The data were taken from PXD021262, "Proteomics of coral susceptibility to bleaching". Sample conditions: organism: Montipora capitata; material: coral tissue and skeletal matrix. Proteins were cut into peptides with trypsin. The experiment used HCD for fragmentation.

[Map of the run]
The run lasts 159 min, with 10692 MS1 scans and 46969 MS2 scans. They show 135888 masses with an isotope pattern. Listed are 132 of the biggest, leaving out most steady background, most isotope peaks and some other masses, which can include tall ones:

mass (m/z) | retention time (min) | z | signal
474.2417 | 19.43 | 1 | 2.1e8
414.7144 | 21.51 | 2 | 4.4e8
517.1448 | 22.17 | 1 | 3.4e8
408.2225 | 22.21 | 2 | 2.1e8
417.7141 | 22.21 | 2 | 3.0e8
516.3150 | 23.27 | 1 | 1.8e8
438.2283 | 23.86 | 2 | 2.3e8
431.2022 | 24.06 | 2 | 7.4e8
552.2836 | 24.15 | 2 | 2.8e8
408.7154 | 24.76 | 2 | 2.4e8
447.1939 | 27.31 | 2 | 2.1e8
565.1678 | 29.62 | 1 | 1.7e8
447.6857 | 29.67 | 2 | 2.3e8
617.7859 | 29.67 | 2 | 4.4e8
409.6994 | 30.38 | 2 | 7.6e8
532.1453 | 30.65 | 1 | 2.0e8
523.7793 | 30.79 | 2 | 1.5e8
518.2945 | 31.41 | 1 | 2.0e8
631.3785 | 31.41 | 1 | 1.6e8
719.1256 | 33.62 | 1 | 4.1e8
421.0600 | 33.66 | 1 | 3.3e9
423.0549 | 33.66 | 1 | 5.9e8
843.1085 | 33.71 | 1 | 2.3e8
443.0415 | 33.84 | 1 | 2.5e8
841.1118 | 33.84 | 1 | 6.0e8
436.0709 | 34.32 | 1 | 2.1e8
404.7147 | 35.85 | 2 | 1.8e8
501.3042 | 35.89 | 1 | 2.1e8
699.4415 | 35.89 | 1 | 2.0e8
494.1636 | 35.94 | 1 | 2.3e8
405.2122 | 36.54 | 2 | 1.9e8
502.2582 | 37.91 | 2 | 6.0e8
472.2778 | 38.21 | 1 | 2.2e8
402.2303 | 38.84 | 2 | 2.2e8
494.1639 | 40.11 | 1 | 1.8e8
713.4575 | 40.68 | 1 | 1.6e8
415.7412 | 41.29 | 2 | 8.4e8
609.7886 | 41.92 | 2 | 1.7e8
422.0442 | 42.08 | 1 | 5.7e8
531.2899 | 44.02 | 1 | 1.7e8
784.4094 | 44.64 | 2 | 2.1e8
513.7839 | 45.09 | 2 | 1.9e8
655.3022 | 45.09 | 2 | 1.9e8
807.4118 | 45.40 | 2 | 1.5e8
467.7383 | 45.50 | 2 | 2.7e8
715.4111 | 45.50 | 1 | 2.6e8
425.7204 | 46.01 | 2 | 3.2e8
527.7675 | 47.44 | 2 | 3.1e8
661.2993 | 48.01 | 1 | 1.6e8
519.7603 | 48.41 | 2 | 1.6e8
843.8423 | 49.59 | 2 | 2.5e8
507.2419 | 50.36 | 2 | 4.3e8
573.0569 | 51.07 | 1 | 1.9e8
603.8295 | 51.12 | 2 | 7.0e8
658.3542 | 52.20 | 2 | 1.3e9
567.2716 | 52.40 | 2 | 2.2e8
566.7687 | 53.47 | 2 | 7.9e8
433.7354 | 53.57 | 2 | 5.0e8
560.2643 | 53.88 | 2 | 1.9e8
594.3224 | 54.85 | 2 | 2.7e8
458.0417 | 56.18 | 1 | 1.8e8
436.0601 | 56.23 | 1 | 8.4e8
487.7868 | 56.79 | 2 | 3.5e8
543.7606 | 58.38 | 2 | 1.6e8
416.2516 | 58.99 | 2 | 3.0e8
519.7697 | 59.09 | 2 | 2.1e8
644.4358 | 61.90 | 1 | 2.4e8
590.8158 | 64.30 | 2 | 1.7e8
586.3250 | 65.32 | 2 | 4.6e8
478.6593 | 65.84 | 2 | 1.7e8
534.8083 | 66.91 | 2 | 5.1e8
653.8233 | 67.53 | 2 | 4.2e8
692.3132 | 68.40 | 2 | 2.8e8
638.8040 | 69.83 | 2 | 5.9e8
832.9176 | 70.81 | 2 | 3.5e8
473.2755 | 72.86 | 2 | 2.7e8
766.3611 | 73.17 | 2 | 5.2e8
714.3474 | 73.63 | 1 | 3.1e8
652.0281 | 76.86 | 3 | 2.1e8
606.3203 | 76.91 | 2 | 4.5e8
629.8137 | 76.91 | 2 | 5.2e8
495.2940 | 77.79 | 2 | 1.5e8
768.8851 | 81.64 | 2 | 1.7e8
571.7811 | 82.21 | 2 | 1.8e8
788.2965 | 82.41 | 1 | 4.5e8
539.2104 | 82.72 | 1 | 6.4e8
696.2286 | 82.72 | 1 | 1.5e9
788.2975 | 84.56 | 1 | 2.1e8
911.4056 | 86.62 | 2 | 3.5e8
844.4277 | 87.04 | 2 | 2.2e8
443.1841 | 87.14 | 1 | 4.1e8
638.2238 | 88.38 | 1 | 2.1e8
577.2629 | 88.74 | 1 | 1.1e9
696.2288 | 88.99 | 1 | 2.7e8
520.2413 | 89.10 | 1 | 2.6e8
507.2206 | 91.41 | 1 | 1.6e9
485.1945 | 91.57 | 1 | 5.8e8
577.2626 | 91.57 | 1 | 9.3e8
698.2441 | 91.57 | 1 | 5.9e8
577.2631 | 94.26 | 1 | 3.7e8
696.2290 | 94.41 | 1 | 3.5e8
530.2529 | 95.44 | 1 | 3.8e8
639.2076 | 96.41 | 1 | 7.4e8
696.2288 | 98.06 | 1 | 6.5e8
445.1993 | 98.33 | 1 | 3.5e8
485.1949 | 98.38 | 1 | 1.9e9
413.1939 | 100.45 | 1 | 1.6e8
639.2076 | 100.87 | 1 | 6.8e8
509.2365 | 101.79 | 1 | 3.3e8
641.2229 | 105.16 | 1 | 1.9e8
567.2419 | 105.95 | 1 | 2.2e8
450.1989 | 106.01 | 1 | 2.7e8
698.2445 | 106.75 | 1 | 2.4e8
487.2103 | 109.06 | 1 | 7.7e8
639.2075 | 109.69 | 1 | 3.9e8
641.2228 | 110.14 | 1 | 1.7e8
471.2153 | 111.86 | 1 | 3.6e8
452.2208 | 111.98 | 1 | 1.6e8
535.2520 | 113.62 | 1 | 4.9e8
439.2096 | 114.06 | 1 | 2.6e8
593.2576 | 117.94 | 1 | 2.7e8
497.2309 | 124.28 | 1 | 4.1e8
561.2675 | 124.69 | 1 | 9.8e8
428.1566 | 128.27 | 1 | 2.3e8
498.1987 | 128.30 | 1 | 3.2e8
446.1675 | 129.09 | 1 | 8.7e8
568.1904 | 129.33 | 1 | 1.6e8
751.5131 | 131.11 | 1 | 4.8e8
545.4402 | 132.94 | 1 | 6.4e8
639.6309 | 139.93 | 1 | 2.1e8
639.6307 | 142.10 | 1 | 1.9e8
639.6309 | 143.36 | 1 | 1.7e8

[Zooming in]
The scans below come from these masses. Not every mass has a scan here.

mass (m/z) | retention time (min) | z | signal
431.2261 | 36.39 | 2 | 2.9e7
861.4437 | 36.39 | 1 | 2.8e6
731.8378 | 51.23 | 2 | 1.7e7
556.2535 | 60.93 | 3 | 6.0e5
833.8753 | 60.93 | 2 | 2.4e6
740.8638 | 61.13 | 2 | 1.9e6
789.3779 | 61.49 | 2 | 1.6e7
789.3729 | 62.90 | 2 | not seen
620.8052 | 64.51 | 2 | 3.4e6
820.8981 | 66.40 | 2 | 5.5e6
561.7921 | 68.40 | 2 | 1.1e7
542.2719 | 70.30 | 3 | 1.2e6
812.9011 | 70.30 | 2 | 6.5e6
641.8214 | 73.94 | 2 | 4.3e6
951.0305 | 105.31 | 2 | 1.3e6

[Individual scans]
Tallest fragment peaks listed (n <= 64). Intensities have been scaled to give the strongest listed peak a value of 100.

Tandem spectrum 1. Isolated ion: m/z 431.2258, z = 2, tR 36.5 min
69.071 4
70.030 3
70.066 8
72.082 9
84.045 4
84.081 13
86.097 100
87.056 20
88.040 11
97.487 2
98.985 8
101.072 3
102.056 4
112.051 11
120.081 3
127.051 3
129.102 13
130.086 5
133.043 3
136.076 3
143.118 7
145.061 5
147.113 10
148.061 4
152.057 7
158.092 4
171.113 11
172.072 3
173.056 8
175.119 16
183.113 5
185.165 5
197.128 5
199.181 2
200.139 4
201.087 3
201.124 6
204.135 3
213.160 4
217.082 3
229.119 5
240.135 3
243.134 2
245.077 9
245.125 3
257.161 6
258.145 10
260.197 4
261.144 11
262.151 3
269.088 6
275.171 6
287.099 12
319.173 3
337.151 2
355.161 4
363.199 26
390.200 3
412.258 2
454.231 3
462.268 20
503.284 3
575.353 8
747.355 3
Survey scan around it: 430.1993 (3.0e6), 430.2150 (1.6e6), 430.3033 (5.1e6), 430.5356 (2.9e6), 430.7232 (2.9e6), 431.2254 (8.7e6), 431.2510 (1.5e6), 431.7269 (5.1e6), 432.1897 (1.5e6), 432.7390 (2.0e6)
Ion assignments: y1 = 175.119, y2 = 262.151, y3 = 363.199, y4 = 462.268, y5 = 575.353, b2 = 173.056, b3 = 287.099, y1-NH3 = 158.092, y2-NH3 = 245.125, b3-H2O = 269.088, a1 = 88.040, a2 = 145.061, internal GN = 172.072, internal VT-H2O = 183.113, internal LV-CO = 185.165, internal VT = 201.124, internal LV = 213.160, imm. V = 72.082, imm. L/I = 86.097, imm. N = 87.056
Suggested sequence: DGNLVTSR
Match confidence: very high, 99%

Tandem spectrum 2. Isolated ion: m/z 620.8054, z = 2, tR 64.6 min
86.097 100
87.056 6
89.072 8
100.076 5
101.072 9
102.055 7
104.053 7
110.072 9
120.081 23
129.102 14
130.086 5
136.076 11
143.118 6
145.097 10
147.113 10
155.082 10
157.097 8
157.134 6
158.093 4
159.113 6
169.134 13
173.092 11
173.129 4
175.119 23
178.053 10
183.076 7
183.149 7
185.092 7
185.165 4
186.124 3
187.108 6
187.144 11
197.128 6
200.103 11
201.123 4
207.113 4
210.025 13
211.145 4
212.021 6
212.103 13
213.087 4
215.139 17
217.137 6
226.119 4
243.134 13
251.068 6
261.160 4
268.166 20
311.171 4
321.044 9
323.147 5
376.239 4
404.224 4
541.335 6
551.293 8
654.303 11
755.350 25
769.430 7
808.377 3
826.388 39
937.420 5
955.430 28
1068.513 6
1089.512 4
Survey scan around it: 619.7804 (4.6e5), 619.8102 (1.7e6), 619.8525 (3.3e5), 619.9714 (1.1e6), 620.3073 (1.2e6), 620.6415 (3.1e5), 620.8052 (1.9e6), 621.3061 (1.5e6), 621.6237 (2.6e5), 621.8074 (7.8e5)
Ion assignments: y1 = 175.119, y3 = 404.224, y4 = 551.293, y5 = 654.303, y6 = 755.350, y7 = 826.388, y8 = 955.430, y9 = 1068.513, b2 = 173.092, y1-NH3 = 158.093, y7-H2O = 808.377, y8-H2O = 937.420, b2-H2O = 155.082, b3-H2O = 268.166, a2 = 145.097, internal TL-CO = 187.144, internal TL-H2O = 197.128, internal TL = 215.139, internal LE = 243.134, imm. L/I = 86.097, imm. Q = 101.072, imm. E = 102.055, imm. F = 120.081
Suggested sequence: ATLEATCFQTR
Match confidence: very high, 99%

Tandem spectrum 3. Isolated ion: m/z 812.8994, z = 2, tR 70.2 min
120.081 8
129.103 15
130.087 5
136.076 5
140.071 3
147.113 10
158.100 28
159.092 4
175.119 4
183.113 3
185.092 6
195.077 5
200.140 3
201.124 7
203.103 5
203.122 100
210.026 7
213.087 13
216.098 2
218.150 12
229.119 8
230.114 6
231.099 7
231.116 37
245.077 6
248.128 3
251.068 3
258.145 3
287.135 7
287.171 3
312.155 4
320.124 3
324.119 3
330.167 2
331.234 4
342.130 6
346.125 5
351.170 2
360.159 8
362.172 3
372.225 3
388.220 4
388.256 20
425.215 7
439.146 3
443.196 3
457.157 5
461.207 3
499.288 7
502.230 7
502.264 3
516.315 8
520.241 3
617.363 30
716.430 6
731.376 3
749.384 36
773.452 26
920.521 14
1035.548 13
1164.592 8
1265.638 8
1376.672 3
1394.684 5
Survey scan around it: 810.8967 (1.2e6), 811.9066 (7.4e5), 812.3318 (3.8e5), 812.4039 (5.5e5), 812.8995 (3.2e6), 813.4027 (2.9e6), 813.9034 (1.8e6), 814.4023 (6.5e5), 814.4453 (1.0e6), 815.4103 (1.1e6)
Ion assignments: y1 = 147.113, y2 = 218.150, y3 = 331.234, y4 = 388.256, y5 = 516.315, y6 = 617.363, y7 = 716.430, y8 = 773.452, y9 = 920.521, y10 = 1035.548, y11 = 1164.592, y12 = 1265.638, y13 = 1394.684, b2 = 231.116, b3 = 360.159, b4 = 461.207, y1-H2O = 129.103, y1-NH3 = 130.087, y2-H2O = 200.140, y2-NH3 = 201.124, y5-NH3 = 499.288, y13-H2O = 1376.672, b4-H2O = 443.196, a2 = 203.122, internal ET-CO = 203.103, internal ET-H2O = 213.087, internal VE = 229.119, internal TQ = 230.114, internal ET = 231.099, internal ED = 245.077, internal GVT = 258.145, internal TQG = 287.135, internal VET-H2O = 312.155, internal DFG = 320.124, internal VET = 330.167, internal TED = 346.125, imm. F = 120.081
Suggested sequence: MVETEDFGVTQGLAK
Match confidence: very high, 99%

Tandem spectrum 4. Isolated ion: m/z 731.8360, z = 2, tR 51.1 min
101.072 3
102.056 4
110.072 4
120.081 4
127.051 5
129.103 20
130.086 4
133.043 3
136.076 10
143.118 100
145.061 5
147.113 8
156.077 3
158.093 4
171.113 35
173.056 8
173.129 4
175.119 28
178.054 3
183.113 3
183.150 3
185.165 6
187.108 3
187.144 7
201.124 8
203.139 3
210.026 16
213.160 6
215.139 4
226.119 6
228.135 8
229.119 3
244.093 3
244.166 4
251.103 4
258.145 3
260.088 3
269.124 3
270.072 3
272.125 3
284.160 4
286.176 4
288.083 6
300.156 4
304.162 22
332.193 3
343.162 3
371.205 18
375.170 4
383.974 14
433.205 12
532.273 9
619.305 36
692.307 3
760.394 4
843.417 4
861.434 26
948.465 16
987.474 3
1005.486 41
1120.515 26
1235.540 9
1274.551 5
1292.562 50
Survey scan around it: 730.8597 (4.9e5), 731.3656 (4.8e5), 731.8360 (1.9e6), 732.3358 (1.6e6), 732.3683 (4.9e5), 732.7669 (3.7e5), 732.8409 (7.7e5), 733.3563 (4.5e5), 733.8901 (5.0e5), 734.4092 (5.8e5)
Ion assignments: y1 = 175.119, y2 = 304.162, y3 = 433.205, y4 = 532.273, y5 = 619.305, y7 = 861.434, y8 = 948.465, y9 = 1005.486, y10 = 1120.515, y11 = 1235.540, y12 = 1292.562, b2 = 171.113, b3 = 228.135, b4 = 343.162, y1-NH3 = 158.093, y7-H2O = 843.417, y9-H2O = 987.474, y12-H2O = 1274.551, a2 = 143.118, internal GS-H2O = 127.051, internal GS = 145.061, internal GD = 173.056, internal LS-CO = 173.129, internal LS-H2O = 183.113, internal SV = 187.108, internal LS = 201.124, internal VE = 229.119, internal DGS = 260.088, internal VGD = 272.125, internal GDD = 288.083, imm. E = 102.056
Suggested sequence: AVGDDGSELSVEER
Match confidence: very high, 99%

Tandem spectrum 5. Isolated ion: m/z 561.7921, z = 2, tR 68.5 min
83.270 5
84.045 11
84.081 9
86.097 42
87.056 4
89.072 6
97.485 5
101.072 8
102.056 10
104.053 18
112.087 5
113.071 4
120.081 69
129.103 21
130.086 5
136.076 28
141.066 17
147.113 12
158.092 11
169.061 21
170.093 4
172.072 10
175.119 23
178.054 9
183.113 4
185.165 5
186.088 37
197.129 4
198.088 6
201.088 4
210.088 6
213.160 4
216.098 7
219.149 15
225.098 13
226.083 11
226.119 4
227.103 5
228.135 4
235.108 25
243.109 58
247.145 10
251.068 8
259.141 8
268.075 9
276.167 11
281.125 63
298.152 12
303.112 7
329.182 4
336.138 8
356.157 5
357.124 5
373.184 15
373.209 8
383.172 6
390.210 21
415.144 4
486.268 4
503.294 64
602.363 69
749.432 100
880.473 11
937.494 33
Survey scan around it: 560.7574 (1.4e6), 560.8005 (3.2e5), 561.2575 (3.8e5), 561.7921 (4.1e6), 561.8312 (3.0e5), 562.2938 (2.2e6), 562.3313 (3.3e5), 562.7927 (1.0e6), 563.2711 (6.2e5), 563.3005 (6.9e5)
Ion assignments: y1 = 175.119, y2 = 276.167, y3 = 390.210, y4 = 503.294, y5 = 602.363, y6 = 749.432, y7 = 880.473, y8 = 937.494, b2 = 186.088, b3 = 243.109, y2-NH3 = 259.141, y3-NH3 = 373.184, y4-NH3 = 486.268, b2-NH3 = 169.061, b3-H2O = 225.098, b3-NH3 = 226.083, b4-NH3 = 357.124, a2 = 158.092, internal NG = 172.072, internal VI-CO = 185.165, internal NT-H2O = 198.088, internal VI = 213.160, internal NT = 216.098, internal FV-CO = 219.149, internal IN = 228.135, internal FV = 247.145, internal NGM = 303.112, internal INT = 329.182, internal GMF = 336.138, imm. L/I = 86.097, imm. N = 87.056, imm. M = 104.053, imm. R-NH3 = 112.087, imm. F = 120.081
Suggested sequence: ANGMFVINTR
Match confidence: very high, 99%

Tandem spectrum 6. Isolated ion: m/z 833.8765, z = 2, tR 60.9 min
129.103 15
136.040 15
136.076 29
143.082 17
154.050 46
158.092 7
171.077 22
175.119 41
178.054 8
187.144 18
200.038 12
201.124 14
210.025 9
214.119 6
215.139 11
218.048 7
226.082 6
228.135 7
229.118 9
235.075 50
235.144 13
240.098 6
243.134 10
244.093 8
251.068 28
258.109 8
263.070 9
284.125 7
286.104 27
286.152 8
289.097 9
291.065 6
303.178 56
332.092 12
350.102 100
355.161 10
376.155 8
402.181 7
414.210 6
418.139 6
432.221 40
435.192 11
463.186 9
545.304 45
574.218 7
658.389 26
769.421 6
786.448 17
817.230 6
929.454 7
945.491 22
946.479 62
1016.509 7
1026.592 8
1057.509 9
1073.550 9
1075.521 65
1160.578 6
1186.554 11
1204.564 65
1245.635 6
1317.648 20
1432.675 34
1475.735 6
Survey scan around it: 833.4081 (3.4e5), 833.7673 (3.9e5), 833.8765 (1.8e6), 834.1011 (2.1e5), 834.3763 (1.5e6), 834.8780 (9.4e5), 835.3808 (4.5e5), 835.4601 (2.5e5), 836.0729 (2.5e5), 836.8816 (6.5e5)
Ion assignments: y1 = 175.119, y2 = 303.178, y3 = 432.221, y4 = 545.304, y5 = 658.389, y6 = 786.448, y7 = 946.479, y8 = 1075.521, y9 = 1204.564, y10 = 1317.648, y11 = 1432.675, b2 = 235.075, b3 = 350.102, b4 = 463.186, y1-NH3 = 158.092, y2-NH3 = 286.152, y3-H2O = 414.210, y6-NH3 = 769.421, y7-NH3 = 929.454, y8-H2O = 1057.509, y9-H2O = 1186.554, b2-CH4SO = 171.077, b3-CH4SO = 286.104, b3-H2O = 332.092, b5-H2O = 574.218, a4 = 435.192, internal DL-CO = 201.124, internal LE-CO = 215.139, internal DL = 229.118, internal EQ-H2O = 240.098, internal LE = 243.134, internal EQ = 258.109, internal M(ox)D = 263.070, internal C(cam)Q = 289.097, internal M(ox)DL = 376.155, internal C(cam)QI = 402.181, internal EC(cam)Q = 418.139
Suggested sequence: SM(ox)DLEEC(cam)QIIEQR
Match confidence: very high, 99%

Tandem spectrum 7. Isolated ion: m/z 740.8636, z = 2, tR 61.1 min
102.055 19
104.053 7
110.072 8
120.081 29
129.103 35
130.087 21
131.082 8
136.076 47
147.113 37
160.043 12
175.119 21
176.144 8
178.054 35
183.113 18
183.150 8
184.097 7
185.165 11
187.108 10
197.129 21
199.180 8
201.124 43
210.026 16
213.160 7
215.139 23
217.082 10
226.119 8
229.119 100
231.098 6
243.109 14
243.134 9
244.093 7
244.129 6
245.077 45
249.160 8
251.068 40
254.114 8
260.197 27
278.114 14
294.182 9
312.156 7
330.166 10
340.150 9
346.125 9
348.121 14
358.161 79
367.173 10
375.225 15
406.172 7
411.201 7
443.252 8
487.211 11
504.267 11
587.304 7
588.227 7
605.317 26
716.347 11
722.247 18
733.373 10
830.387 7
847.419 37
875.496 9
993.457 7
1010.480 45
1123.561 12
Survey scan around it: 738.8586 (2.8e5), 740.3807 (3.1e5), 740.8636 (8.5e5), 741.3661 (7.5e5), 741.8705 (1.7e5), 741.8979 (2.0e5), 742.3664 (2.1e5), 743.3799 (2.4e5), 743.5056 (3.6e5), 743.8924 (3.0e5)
Ion assignments: y1 = 147.113, y2 = 260.197, y3 = 375.225, y4 = 504.267, y5 = 605.317, y6 = 733.373, y7 = 847.419, y8 = 1010.480, y9 = 1123.561, b2 = 229.119, b3 = 358.161, y1-H2O = 129.103, y1-NH3 = 130.087, y5-H2O = 587.304, y6-NH3 = 716.347, y7-NH3 = 830.387, y8-NH3 = 993.457, b3-H2O = 340.150, a2 = 201.124, a3 = 330.166, internal EI-CO = 215.139, internal DE-CO = 217.082, internal TE = 231.098, internal NQ = 243.109, internal EI = 243.134, internal DE = 245.077, internal YN = 278.114, internal TED = 346.125, internal YNQ = 406.172, imm. E = 102.055, imm. Y = 136.076
Suggested sequence: IDEIYNQTEDLK
Match confidence: very high, 99%

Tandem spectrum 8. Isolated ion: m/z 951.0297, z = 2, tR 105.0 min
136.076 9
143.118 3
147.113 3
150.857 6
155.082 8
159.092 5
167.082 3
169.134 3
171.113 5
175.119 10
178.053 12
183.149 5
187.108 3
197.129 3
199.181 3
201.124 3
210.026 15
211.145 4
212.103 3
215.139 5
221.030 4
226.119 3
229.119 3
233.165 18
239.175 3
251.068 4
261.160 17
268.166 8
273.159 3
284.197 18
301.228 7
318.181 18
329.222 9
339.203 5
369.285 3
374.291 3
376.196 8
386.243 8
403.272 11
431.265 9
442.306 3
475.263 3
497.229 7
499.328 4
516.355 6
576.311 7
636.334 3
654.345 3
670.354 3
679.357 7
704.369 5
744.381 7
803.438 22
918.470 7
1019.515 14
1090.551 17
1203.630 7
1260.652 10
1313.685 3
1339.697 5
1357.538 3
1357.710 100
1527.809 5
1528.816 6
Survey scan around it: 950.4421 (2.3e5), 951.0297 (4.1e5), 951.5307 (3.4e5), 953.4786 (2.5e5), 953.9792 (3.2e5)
Ion assignments: y1 = 175.119, y3 = 376.196, y4 = 475.263, y5 = 576.311, y6 = 704.369, y7 = 803.438, y8 = 918.470, y9 = 1019.515, y10 = 1090.551, y11 = 1203.630, y12 = 1260.652, y13 = 1357.710, y13(2+) = 679.357, y15 = 1527.809, b2 = 261.160, b4 = 431.265, y13-H2O = 1339.697, y13-H2O(2+) = 670.354, a2 = 233.165, a4 = 403.272, internal LG-CO = 143.118, internal PG = 155.082, internal LG = 171.113, internal LP-CO = 183.149, internal VS = 187.108, internal TV = 201.124, internal LP = 211.145, internal GLP = 268.166, internal LGL = 284.197, internal FLG = 318.181, internal PGLA = 339.203, y15+i = 1528.816
Suggested sequence: LFLGLPGLATDVQTVSNR
Match confidence: very high, 99%

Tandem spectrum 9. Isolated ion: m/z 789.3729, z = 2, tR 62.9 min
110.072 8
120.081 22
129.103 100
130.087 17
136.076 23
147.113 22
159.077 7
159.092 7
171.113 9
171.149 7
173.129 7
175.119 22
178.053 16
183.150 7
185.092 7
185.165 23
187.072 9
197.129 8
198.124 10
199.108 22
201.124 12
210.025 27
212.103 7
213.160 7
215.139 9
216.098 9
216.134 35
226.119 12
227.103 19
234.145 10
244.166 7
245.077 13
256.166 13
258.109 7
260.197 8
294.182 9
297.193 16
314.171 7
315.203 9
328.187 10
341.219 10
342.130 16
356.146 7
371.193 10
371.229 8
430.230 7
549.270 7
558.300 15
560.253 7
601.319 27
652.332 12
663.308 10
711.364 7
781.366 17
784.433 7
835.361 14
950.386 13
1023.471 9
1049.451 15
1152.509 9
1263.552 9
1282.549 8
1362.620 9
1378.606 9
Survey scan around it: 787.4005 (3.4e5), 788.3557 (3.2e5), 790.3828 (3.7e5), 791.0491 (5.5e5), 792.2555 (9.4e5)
Ion assignments: y1 = 175.119, y6 = 781.366, y8 = 1023.471, y9 = 1152.509, y11 = 1378.606, y10-H2O = 1263.552, a2 = 171.149, imm. F = 120.081
Suggested sequence: VVPEENQGEIC(cam)FR selected as M+1
Match confidence: moderate, 75%
Close rivals: QSANKNSHGSGESFK - very low, 10%
Different peptides fit this precursor.

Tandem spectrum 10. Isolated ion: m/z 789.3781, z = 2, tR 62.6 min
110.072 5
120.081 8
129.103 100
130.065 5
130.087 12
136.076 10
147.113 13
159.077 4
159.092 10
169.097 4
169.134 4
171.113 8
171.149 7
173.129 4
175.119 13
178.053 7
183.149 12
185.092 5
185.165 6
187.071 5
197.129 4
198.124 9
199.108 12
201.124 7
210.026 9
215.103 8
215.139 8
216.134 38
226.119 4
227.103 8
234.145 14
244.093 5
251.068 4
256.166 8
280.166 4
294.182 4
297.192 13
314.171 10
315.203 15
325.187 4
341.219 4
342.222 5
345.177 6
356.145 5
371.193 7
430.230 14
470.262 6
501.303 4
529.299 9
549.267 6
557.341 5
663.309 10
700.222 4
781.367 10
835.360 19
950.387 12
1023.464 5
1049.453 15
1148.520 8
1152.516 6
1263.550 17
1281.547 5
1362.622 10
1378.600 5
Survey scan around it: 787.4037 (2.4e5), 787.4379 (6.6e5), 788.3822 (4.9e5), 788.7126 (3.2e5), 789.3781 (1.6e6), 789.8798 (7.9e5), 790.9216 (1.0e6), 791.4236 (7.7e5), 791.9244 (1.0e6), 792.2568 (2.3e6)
Ion assignments: y1 = 175.119, y6 = 781.367, y8 = 1023.464, y9 = 1152.516, y10 = 1281.547, y11 = 1378.600, y10-H2O = 1263.550, a2 = 171.149, imm. F = 120.081
Suggested sequence: VVPEENQGEIC(cam)FR selected as M+1
Match confidence: high, 90%

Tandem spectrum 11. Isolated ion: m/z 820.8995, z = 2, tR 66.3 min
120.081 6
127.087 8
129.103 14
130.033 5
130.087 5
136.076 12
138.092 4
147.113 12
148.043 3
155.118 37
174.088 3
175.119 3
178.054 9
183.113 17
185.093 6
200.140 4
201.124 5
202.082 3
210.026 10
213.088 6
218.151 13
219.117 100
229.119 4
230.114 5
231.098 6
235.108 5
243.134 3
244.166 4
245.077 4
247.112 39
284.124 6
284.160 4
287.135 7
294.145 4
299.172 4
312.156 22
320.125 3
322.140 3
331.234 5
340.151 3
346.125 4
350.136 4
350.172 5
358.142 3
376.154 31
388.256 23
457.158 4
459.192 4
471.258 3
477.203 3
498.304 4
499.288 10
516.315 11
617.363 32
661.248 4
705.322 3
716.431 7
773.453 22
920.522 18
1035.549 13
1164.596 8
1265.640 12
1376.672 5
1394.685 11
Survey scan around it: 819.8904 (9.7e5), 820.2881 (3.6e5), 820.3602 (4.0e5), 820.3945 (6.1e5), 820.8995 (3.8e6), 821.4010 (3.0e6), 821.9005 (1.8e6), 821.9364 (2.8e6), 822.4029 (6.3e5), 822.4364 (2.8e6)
Compared with scan 3, the neutral mass is about 16.00 Da heavier. Recurring here: scan 3's y6, y7, y8, y9, y10, y11, y12 and y13. Moved by the same mass: scan 3's b2 to 247.112, b3 to 376.154, b4 to 477.203.
Ion assignments: y1 = 147.113, y2 = 218.151, y3 = 331.234, y4 = 388.256, y5 = 516.315, y6 = 617.363, y7 = 716.431, y8 = 773.453, y9 = 920.522, y10 = 1035.549, y11 = 1164.596, y12 = 1265.640, y13 = 1394.685, b2 = 247.112, b3 = 376.154, b4 = 477.203, y1-H2O = 129.103, y1-NH3 = 130.087, y2-H2O = 200.140, y2-NH3 = 201.124, y5-NH3 = 499.288, y13-H2O = 1376.672, b2-CH4SO = 183.113, b3-CH4SO = 312.156, b3-H2O = 358.142, b4-H2O = 459.192, a2 = 219.117, internal ET-H2O = 213.088, internal VE = 229.119, internal TQ = 230.114, internal ET = 231.098, internal ED = 245.077, internal TQG = 287.135, internal QGL = 299.172, internal DFG = 320.125, internal TED = 346.125, imm. F = 120.081
Suggested sequence: M(ox)VETEDFGVTQGLAK
Match confidence: very high, 99%

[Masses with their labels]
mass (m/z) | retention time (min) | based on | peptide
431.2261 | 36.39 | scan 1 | DGNLVTSR
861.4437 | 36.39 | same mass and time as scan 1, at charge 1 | DGNLVTSR
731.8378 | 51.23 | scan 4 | AVGDDGSELSVEER
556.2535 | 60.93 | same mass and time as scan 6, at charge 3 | SM(ox)DLEEC(cam)QIIEQR
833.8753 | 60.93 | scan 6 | SM(ox)DLEEC(cam)QIIEQR
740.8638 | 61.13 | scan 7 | IDEIYNQTEDLK
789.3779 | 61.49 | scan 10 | VVPEENQGEIC(cam)FR selected as M+1
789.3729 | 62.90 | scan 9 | VVPEENQGEIC(cam)FR selected as M+1 (uncertain)
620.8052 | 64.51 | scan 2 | ATLEATCFQTR
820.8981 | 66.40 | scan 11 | M(ox)VETEDFGVTQGLAK
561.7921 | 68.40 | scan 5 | ANGMFVINTR
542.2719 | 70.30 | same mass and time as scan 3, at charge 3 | MVETEDFGVTQGLAK
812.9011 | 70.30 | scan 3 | MVETEDFGVTQGLAK
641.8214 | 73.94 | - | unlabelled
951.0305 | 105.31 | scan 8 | LFLGLPGLATDVQTVSNR